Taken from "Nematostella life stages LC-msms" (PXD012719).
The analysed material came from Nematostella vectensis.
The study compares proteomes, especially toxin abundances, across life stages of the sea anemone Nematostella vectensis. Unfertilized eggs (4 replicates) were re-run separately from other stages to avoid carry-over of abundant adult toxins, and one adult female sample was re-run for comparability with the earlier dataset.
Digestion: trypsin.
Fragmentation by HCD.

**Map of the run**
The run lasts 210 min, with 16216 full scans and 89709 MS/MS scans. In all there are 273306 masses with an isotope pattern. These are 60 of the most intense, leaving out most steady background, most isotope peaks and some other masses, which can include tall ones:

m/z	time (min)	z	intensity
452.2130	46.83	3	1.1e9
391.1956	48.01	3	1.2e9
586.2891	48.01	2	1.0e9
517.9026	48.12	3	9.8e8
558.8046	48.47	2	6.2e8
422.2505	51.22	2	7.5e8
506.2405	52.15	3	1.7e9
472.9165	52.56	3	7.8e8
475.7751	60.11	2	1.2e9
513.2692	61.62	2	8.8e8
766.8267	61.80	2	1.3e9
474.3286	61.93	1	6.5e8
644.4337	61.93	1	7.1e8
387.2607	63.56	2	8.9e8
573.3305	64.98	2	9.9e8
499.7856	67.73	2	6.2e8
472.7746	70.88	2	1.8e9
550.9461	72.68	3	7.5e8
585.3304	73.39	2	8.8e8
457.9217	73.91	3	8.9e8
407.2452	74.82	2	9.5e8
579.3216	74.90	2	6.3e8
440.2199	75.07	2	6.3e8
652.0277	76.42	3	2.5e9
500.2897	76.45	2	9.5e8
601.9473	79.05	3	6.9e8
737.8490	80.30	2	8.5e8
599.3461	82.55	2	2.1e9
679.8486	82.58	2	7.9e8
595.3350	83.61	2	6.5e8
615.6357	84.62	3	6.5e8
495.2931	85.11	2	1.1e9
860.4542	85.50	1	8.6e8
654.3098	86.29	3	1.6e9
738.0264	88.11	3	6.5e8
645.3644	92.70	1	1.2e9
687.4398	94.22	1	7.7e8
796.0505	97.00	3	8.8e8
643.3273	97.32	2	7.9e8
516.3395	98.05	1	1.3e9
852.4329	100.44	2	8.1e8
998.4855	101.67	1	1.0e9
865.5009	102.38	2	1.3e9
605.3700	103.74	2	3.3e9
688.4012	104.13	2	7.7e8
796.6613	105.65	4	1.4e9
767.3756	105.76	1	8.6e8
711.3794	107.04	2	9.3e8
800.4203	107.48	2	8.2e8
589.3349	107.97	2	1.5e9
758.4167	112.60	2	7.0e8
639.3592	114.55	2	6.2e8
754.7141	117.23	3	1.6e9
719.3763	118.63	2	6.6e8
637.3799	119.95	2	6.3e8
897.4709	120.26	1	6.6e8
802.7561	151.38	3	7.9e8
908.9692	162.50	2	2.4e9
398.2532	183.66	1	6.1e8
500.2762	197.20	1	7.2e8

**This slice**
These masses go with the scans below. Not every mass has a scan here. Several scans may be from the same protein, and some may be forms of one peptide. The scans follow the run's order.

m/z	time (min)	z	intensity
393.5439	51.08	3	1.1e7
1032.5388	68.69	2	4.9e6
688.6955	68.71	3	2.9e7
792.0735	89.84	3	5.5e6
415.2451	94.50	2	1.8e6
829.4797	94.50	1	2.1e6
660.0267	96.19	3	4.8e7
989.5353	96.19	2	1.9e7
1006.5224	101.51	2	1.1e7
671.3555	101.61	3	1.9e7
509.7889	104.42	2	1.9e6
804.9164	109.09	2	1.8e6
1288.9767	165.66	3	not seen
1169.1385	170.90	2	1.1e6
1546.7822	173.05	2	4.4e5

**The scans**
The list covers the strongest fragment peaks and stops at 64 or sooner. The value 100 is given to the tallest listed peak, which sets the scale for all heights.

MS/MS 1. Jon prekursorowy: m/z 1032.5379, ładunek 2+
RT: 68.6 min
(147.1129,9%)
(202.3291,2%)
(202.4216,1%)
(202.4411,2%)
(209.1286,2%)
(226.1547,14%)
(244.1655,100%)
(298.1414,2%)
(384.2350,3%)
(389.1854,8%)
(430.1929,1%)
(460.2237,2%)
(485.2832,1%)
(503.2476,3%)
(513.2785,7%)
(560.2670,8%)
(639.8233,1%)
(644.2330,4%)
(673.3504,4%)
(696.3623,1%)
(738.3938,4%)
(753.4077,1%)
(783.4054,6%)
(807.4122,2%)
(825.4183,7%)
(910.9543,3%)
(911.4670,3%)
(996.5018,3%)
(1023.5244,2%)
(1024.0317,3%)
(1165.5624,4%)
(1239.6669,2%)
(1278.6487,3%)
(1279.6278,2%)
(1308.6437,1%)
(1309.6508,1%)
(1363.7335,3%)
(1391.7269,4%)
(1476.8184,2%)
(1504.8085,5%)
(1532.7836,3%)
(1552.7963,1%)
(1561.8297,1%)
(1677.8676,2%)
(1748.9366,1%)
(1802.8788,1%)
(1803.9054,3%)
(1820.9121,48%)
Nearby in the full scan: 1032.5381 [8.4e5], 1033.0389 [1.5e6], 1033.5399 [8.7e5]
Candidates, best first: {"LNREPGASPGGELLLGGSDPK": 0.99}
Marked peaks: y1 (147.1129); y2-H2O (226.1547); y2 (244.1655); b3 (384.2350); a4 (485.2832); y5 (503.2476); b4 (513.2785); y6 (560.2670); b13(2+) (639.8233); y7 (673.3504); b14(2+) (696.3623); b7 (738.3938); b8-H2O (807.4122); b8 (825.4183); b19(2+) (910.9543); p-H2O(2+) (1023.5244); p-NH3(2+) (1024.0317); b12 (1165.5624); y13 (1239.6669); b13 (1278.6487); y14-NH3 (1309.6508); a14 (1363.7335); b14 (1391.7269); a15 (1476.8184); b15 (1504.8085); b16 (1561.8297); b19-NH3 (1803.9054); b19 (1820.9121)

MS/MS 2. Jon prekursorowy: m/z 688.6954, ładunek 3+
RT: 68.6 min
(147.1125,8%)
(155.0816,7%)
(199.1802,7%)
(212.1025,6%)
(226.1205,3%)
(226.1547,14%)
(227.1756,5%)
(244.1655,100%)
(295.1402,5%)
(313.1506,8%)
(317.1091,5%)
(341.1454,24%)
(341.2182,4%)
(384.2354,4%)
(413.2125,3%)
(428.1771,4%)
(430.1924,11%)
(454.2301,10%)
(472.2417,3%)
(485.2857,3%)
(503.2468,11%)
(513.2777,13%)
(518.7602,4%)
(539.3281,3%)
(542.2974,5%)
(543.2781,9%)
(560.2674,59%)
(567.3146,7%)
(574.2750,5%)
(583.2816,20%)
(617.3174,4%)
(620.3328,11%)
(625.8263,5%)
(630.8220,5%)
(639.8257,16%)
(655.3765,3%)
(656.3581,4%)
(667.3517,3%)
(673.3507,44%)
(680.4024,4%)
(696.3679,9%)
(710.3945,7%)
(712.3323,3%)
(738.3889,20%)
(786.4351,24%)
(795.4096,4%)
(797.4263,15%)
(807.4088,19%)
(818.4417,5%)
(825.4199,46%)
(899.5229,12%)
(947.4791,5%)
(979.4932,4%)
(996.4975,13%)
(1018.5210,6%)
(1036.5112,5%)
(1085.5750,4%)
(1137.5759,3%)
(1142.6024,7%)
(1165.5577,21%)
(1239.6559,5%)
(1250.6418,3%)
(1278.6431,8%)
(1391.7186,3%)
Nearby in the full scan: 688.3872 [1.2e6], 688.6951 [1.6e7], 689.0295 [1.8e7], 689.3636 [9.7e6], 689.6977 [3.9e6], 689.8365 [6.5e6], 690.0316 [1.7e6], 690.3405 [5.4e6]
The same neutral mass as scan 1, in a different charge state and at about the same time. Recurring here: that scan's b14, b14(2+), y1, y2, y5, y6, y7 and y13.
Candidates, best first: {"LNREPGASPGGELLLGGSDPK": 0.99}
Marked peaks: y1 (147.1125); internal PG (155.0816); internal LL-CO (199.1802); internal PGG (212.1025); internal PGA (226.1205); y2-H2O (226.1547); internal LL (227.1756); y2 (244.1655); internal PGAS (313.1506); internal GGSD (317.1091); internal PGGE (341.1454); internal LLGG (341.2182); b3 (384.2354); b8(2+) (413.2125); internal PGGEL (454.2301); a4 (485.2857); y5 (503.2468); b4 (513.2777); b11(2+) (518.7602); y6 (560.2674); internal PGGELL (567.3146); b12-H2O(2+) (574.2750); b12(2+) (583.2816); y13(2+) (620.3328); b13-H2O(2+) (630.8220); b13(2+) (639.8257); b6 (667.3517); y7 (673.3507); b14(2+) (696.3679); a7 (710.3945); b7 (738.3889); y8 (786.4351); a8 (797.4263); b8-H2O (807.4088); b8 (825.4199); y9 (899.5229); b10 (979.4932); b11 (1036.5112); y11 (1085.5750); y12 (1142.6024); b12 (1165.5577); y13 (1239.6559); a13 (1250.6418); b13 (1278.6431); b14 (1391.7186)

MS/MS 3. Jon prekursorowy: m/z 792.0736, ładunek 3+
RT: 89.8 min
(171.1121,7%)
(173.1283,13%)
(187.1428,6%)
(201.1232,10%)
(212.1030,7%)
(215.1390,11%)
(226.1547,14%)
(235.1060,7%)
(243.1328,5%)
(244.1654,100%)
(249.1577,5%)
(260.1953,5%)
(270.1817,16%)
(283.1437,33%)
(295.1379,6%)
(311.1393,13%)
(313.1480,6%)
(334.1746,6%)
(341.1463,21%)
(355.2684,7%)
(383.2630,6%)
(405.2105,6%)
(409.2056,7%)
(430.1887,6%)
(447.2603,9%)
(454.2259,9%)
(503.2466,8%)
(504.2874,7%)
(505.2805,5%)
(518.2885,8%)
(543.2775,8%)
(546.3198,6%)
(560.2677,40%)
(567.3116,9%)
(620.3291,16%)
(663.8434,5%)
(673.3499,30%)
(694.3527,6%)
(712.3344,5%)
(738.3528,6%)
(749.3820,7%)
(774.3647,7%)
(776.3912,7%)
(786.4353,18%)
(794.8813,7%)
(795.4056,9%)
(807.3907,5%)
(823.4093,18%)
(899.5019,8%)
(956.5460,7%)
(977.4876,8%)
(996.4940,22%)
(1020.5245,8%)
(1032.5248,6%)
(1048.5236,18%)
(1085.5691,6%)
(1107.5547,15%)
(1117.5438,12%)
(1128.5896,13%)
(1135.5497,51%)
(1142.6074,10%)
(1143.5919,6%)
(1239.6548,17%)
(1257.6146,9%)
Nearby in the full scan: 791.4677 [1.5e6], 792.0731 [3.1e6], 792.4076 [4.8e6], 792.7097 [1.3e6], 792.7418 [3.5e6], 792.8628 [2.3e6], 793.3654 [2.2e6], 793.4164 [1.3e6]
Compared with scan 2, the neutral mass is about 310.13 Da heavier. Recurring here: scan 2's y5, y6, y7, y8, y11, y12, y13 and y13(2+). Moved by the same mass, divided by the ion's charge: scan 2's b4 to 823.4093 (b6 here), b6 to 977.4876 (b8 here), b7 to 1048.5236 (b9 here), b8 to 1135.5497 (b10 here), b12(2+) to 738.3528 (b14(2+) here).
Candidates, best first: {"FYLNREPGASPGGELLLGGSDPK": 0.99}
Marked peaks: internal LG (171.1121); internal PGG (212.1030); internal EL-CO (215.1390); y2-H2O (226.1547); internal EL (243.1328); y2 (244.1654); a2 (283.1437); b2 (311.1393); internal PGAS (313.1480); internal PGGE (341.1463); internal PGGEL (454.2259); y5 (503.2466); y6 (560.2677); internal PGGELL (567.3116); y13(2+) (620.3291); y14(2+) (663.8434); y7 (673.3499); b14(2+) (738.3528); y17(2+) (776.3912); y8 (786.4353); b15(2+) (794.8813); b6 (823.4093); y9 (899.5019); b8 (977.4876); a9 (1020.5245); y21(2+) (1032.5248); b9 (1048.5236); y11 (1085.5691); a10 (1107.5547); b10-H2O (1117.5438); b10 (1135.5497); y12 (1142.6074); y13 (1239.6548)

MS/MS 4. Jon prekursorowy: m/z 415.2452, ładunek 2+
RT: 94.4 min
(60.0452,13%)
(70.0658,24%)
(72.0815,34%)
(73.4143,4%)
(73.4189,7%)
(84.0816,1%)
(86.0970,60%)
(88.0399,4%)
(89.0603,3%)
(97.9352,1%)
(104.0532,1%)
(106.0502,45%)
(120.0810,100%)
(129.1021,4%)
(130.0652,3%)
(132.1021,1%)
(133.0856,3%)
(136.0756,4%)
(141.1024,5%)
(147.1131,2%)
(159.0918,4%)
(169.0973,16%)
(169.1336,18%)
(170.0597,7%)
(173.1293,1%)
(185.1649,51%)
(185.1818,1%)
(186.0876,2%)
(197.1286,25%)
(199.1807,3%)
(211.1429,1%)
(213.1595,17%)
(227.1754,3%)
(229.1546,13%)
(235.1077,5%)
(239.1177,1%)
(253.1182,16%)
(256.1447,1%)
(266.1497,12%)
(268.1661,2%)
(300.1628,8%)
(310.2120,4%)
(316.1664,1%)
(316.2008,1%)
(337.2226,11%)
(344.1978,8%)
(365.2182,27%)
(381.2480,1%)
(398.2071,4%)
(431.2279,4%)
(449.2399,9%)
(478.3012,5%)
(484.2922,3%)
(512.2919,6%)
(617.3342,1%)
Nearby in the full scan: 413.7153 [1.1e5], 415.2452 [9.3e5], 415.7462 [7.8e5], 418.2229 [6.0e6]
Candidates, best first: {"LVPAPVFS": 0.98}
Marked peaks: immonium S (60.0452); immonium P (70.0658); immonium V (72.0815); immonium L/I (86.0970); y1-H2O (88.0399); y1 (106.0502); immonium F (120.0810); internal PA-CO (141.1024); internal PA (169.0973); internal VP-CO (169.1336); a2 (185.1649); internal VP (197.1286); b2 (213.1595); y2-H2O (235.1077); y2 (253.1182); internal PAP (266.1497); internal VPA (268.1661); b3 (310.2120); internal PVF (344.1978); internal VPAP (365.2182); b4 (381.2480); y4-H2O (431.2279); y4 (449.2399); b5 (478.3012); y6 (617.3342)

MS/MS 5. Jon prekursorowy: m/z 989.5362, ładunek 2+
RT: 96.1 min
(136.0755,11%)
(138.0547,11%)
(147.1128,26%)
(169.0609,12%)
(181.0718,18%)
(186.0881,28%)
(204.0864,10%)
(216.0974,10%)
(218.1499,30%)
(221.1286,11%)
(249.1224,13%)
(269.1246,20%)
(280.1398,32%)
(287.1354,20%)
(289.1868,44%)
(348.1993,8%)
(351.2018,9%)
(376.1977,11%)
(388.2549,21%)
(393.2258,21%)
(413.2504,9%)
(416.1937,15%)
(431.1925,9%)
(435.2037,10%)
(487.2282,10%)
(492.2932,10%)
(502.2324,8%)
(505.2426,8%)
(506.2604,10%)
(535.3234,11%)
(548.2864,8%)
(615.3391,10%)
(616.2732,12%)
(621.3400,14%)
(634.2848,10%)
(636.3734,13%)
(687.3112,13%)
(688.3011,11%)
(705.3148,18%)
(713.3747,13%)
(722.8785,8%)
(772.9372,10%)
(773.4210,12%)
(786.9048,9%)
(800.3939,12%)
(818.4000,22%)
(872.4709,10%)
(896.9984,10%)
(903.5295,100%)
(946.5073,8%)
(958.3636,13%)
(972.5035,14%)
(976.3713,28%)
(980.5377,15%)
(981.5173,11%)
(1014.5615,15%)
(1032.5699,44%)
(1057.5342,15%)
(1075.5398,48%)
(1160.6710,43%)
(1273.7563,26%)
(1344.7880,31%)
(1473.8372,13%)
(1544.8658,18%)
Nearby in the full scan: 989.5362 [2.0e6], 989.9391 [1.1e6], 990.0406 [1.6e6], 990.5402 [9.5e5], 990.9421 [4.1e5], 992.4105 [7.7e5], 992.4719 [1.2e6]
Candidates, best first: {"GQTFAEALKEPGLTFVAAK": 0.99}
Marked peaks: y1 (147.1128); b2-NH3 (169.0609); b2 (186.0881); y2 (218.1499); internal TF-CO (221.1286); internal TF (249.1224); b3-H2O (269.1246); b3 (287.1354); y3 (289.1868); y4 (388.2549); b4-H2O (416.1937); b5-H2O (487.2282); b5 (505.2426); y5 (535.3234); b6-H2O (616.2732); b6 (634.2848); y6 (636.3734); b7-H2O (687.3112); b7-NH3 (688.3011); b7 (705.3148); b14-H2O(2+) (713.3747); y15(2+) (772.9372); b15-H2O(2+) (786.9048); b8-H2O (800.3939); b8 (818.4000); y17(2+) (896.9984); y9 (903.5295); b9 (946.5073); p-H2O(2+) (980.5377); y10-H2O (1014.5615); y10 (1032.5699); b10-H2O (1057.5342); b10 (1075.5398); y11 (1160.6710); y12 (1273.7563); y13 (1344.7880); y14 (1473.8372); y15 (1544.8658)

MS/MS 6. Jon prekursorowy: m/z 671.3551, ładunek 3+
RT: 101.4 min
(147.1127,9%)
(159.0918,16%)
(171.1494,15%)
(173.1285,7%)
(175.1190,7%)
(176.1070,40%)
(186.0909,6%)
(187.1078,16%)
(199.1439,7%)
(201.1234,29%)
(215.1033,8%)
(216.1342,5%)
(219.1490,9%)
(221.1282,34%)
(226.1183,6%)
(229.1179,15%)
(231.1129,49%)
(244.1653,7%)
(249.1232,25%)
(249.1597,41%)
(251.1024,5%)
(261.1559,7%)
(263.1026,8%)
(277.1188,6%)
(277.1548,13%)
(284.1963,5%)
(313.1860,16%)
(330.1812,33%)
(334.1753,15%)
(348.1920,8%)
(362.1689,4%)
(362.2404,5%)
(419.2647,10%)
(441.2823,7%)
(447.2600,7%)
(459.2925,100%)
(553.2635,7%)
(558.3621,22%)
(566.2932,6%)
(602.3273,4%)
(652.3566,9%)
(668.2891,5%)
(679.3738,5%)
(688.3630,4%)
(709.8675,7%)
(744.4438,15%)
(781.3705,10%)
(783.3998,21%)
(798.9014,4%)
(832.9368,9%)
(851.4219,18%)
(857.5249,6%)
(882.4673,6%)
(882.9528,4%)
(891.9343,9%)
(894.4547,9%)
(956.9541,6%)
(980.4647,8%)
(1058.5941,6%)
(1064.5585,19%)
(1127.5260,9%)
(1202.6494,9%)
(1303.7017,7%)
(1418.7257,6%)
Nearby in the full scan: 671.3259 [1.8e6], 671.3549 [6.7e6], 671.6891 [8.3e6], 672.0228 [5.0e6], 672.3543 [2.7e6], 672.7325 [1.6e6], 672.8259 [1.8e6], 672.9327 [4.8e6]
Candidates, best first: {"FTVVFDTGSSNLWVPSKK": 0.99}
Marked peaks: y1 (147.1127); immonium W (159.0918); internal VV-CO (171.1494); internal TV-CO (173.1285); internal VV (199.1439); internal TV (201.1234); internal SK (216.1342); a2 (221.1282); b2-H2O (231.1129); b2 (249.1232); internal FD (263.1026); internal PSK (313.1860); b3-H2O (330.1812); b3 (348.1920); y3 (362.2404); a4 (419.2647); y4-H2O (441.2823); b4 (447.2600); y4 (459.2925); y5 (558.3621); y12(2+) (652.3566); y13(2+) (709.8675); y6 (744.4438); y14(2+) (783.3998); y15(2+) (832.9368); y7 (857.5249); y16(2+) (882.4673); y9 (1058.5941); y11 (1202.6494); y12 (1303.7017); y13 (1418.7257)
Another precursor seems to contribute: DVFEGDIYLDR (2+), giving y1 (175.1190); b2 (215.1033); b3 (362.1689); y4 (566.2932); y5 (679.3738); y7 (851.4219); y8 (980.4647)

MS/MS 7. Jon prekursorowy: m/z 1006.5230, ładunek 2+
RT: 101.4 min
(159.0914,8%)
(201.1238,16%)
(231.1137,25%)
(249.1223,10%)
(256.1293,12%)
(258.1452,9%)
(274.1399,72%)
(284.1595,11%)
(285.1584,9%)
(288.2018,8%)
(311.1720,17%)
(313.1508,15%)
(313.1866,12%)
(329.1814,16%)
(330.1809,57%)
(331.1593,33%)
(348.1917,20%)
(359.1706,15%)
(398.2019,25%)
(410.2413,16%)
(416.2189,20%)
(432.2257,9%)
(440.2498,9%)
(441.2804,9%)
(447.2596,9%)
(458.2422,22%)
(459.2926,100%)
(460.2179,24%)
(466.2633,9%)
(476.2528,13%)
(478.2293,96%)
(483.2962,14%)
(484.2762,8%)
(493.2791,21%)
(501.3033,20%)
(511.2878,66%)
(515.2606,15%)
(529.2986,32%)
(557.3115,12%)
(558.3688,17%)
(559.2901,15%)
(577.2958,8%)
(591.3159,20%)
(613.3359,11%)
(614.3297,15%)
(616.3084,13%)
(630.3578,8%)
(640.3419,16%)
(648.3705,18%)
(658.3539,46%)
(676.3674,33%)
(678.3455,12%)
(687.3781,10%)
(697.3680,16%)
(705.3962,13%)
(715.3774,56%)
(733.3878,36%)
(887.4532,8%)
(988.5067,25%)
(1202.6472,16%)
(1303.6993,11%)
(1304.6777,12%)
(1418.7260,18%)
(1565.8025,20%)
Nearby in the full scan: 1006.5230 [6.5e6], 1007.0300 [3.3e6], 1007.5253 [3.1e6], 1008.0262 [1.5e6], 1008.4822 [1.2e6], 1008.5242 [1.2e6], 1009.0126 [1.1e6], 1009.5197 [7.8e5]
The same neutral mass as scan 6, in a different charge state and at about the same time. Shared peaks include scan 6's b2, b3, b4, y4, y11, y12 and y13.
Candidates, best first: {"FTVVFDTGSSNLWVPSKK": 0.90}
Marked peaks: immonium W (159.0914); b2-H2O (231.1137); b2 (249.1223); internal VPS (284.1595); internal PSK (313.1866); b3-H2O (330.1809); b3 (348.1917); y4-H2O (441.2804); b4 (447.2596); y4 (459.2926); y11 (1202.6472); y12 (1303.6993); y13 (1418.7260); y14 (1565.8025)

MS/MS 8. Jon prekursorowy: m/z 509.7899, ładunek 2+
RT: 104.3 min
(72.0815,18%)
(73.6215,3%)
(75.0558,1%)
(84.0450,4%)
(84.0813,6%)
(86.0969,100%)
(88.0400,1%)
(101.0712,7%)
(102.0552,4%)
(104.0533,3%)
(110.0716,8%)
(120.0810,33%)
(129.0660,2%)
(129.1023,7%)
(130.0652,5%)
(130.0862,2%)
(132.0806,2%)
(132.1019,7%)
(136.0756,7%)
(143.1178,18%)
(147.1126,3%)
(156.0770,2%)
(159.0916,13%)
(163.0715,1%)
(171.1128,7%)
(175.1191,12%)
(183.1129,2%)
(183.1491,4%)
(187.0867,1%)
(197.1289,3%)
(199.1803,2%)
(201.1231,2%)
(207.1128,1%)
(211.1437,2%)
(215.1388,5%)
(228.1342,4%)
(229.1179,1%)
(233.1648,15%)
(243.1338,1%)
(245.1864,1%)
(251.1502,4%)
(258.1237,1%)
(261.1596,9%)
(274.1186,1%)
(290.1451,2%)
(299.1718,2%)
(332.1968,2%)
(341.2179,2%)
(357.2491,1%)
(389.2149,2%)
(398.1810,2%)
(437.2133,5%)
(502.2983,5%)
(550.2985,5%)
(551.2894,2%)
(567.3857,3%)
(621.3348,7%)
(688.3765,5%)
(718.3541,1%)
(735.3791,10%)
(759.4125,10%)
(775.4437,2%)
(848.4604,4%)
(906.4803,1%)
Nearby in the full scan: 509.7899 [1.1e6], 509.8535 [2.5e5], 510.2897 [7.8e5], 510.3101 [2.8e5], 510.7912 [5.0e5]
Candidates, best first: {"GIINALFDR": 0.99}
Marked peaks: immonium L/I (86.0969); immonium D (88.0400); immonium F (120.0810); a2 (143.1178); b2 (171.1128); y1 (175.1191); internal IN (228.1342); internal LF-CO (233.1648); internal LF (261.1596); y2 (290.1451); internal INA (299.1718); internal ALF (332.1968); internal IIN (341.2179); y3 (437.2133); y4 (550.2985); y5 (621.3348); y6-NH3 (718.3541); y6 (735.3791); y7 (848.4604)

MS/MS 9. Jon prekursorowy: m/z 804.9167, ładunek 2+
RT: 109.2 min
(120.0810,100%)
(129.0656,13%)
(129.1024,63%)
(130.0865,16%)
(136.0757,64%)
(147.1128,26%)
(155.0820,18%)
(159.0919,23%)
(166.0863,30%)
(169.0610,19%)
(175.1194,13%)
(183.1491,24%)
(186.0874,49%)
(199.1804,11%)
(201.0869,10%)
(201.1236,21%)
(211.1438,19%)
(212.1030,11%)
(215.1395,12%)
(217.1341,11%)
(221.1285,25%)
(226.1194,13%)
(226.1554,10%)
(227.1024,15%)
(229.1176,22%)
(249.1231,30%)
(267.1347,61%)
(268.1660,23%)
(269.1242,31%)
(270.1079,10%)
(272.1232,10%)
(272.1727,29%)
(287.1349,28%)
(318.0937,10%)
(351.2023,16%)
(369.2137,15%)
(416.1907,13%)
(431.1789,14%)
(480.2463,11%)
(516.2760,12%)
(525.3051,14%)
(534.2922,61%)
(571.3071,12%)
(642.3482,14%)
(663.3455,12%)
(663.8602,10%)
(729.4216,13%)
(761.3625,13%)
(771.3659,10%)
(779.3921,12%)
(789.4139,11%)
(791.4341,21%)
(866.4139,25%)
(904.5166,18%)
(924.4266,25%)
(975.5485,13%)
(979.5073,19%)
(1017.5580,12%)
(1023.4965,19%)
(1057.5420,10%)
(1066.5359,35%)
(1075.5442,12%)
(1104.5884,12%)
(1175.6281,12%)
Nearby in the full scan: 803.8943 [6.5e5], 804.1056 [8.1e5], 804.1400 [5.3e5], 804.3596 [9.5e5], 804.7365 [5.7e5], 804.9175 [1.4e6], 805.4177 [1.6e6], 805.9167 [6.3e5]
Relative to scan 5, this peptide measures about 369.24 Da lighter. Shared peaks include scan 5's b2, b3 and b10. Moved by the same mass: that scan's y5 to 166.0863 (y1 here), y6 to 267.1347 (y2 here), y9 to 534.2922 (y5 here), y10 to 663.3455 (y6 here), y11 to 791.4341 (y7 here).
Candidates, best first: {"GQTFAEALKEPGLTF": 0.99}
Marked peaks: immonium F (120.0810); internal PG (155.0820); y1 (166.0863); b2-NH3 (169.0610); b2 (186.0874); internal AE (201.0869); internal LT (215.1395); internal EP (227.1024); y2-H2O (249.1231); y2 (267.1347); internal PGL (268.1660); b3-H2O (269.1242); b3-NH3 (270.1079); internal AEA (272.1232); b3 (287.1349); internal PGLT (369.2137); b4-H2O (416.1907); y5-H2O (516.2760); y5 (534.2922); y6 (663.3455); y7 (791.4341); y8 (904.5166); y9 (975.5485); b10-H2O (1057.5420); b10 (1075.5442); y10 (1104.5884); y11 (1175.6281)

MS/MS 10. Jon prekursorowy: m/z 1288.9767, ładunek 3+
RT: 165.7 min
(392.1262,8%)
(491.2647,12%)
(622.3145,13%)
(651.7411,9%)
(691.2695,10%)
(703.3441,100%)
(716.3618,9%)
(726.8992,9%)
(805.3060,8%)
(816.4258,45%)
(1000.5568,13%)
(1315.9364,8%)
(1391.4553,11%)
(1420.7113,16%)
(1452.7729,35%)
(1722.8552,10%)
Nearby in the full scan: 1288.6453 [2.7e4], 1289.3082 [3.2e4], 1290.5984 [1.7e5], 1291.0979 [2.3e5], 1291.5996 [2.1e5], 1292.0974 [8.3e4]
Candidates, best first: {"SLPDNIYLVMSTLPGDEYEC[Carbamidomethyl]LPNLQAILPDAC[Carbamidomethyl]LK with an M+2 precursor": 0.60}
Marked peaks: y4 (491.2647); b6-H2O (622.3145); y6 (703.3441); internal PDNIYL (716.3618); y13(2+) (726.8992); y7 (816.4258); y9 (1000.5568); y13 (1452.7729)

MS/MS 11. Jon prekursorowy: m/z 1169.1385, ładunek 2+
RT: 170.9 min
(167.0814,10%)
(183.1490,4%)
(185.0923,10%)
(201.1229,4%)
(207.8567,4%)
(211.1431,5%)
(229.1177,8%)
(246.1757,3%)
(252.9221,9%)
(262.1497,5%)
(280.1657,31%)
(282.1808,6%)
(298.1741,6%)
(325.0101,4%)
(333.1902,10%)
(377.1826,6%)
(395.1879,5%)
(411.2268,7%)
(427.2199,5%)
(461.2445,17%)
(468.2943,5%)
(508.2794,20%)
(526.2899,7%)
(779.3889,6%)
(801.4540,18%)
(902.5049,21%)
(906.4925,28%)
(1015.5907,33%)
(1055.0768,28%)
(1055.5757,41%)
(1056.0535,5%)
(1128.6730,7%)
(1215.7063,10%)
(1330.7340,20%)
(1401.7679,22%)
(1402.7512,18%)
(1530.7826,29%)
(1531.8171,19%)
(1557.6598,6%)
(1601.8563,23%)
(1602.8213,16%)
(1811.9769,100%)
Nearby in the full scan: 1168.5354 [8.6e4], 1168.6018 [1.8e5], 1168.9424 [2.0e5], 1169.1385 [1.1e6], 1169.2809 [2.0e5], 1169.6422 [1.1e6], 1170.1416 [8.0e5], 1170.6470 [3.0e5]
Candidates, best first: {"EVPSLPLAEADSILTNLLQASR": 0.99}
Marked peaks: internal PS-H2O (167.0814); internal LP-CO (183.1490); internal PS (185.0923); a2 (201.1229); internal LP (211.1431); b2 (229.1177); y2 (262.1497); internal PLA (282.1808); a3 (298.1741); y3 (333.1902); b4-H2O (395.1879); internal PLAE (411.2268); y4 (461.2445); b5-H2O (508.2794); b5 (526.2899); y7 (801.4540); y8 (902.5049); y17(2+) (906.4925); y9 (1015.5907); y20(2+) (1055.0768); y20(2+) iso1 (1055.5757); y10 (1128.6730); y11 (1215.7063); y12 (1330.7340); y13 (1401.7679); y14 (1530.7826); y15 (1601.8563); y17 (1811.9769)

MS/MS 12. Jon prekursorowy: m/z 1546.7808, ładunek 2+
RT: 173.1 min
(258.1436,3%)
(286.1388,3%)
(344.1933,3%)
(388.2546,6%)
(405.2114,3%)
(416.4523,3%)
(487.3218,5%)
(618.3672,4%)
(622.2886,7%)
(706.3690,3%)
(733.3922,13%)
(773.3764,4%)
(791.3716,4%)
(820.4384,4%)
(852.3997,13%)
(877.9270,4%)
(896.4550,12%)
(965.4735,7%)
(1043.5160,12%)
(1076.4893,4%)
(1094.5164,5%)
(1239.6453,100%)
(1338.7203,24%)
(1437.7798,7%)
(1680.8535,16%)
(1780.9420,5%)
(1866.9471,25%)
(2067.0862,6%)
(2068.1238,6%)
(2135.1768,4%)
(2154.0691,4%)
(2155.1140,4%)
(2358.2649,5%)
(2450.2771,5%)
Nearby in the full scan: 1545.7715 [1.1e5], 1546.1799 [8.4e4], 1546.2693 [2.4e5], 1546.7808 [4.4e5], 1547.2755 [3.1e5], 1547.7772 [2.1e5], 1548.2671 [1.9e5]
Candidates, best first: {"FDGILGMGFSSISVDQVVPVFYDMVLQK with an M+1 precursor": 0.90}
Marked peaks: y2-NH3 (258.1436); internal DGI (286.1388); y3 (388.2546); y4 (487.3218); y5 (618.3672); internal PVFYD (622.2886); y6 (733.3922); b8-H2O (773.3764); b8 (791.3716); y7 (896.4550); y8 (1043.5160); b11-H2O (1094.5164); y10 (1239.6453); y11 (1338.7203); y12 (1437.7798); y14 (1680.8535); y16 (1866.9471); y18 (2067.0862)

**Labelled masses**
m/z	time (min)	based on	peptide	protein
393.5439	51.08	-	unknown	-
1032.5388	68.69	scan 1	LNREPGASPGGELLLGGSDPK	Peptidase A1 domain-containing protein (A7RH56)
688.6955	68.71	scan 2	LNREPGASPGGELLLGGSDPK	Peptidase A1 domain-containing protein (A7RH56)
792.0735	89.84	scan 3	FYLNREPGASPGGELLLGGSDPK	Peptidase A1 domain-containing protein (A7RH56)
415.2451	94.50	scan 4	LVPAPVFS	Peptidase A1 domain-containing protein (A7RH56)
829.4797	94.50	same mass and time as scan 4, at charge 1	LVPAPVFS	Peptidase A1 domain-containing protein (A7RH56)
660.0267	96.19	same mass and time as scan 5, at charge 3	GQTFAEALKEPGLTFVAAK	Peptidase A1 domain-containing protein (A7RH56)
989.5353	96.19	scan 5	GQTFAEALKEPGLTFVAAK	Peptidase A1 domain-containing protein (A7RH56)
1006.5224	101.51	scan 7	FTVVFDTGSSNLWVPSKK	Peptidase A1 domain-containing protein (A7RH56)
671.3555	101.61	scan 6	FTVVFDTGSSNLWVPSKK	Peptidase A1 domain-containing protein (A7RH56)
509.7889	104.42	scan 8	GIINALFDR	AAA+ ATPase domain-containing protein (A7RNA9)
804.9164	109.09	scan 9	GQTFAEALKEPGLTF	Peptidase A1 domain-containing protein (A7RH56)
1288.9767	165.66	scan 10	SLPDNIYLVMSTLPGDEYEC[Carbamidomethyl]LPNLQAILPDAC[Carbamidomethyl]LK with an M+2 precursor (uncertain)	AAA+ ATPase domain-containing protein (A7RNA9), if the peptide is right
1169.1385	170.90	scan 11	EVPSLPLAEADSILTNLLQASR	AAA+ ATPase domain-containing protein (A7RNA9)
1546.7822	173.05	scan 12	FDGILGMGFSSISVDQVVPVFYDMVLQK with an M+1 precursor	Peptidase A1 domain-containing protein (A7RH56)

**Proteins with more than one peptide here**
- Scans 1, 2, 3, 4, 5, 6, 7, 9 and 12: 7 peptides of Peptidase A1 domain-containing protein (NEMVEDRAFT_v1g81470, A7RH56). These scans cover residues 64-81 and 137-214 of its 370 residues.
- Scans 8 and 11: 2 peptides of AAA+ ATPase domain-containing protein (NEMVEDRAFT_v1g87696, A7RNA9). These scans cover residues 459-480 and 531-539 of its 625 residues. Scan 10 may belong here too.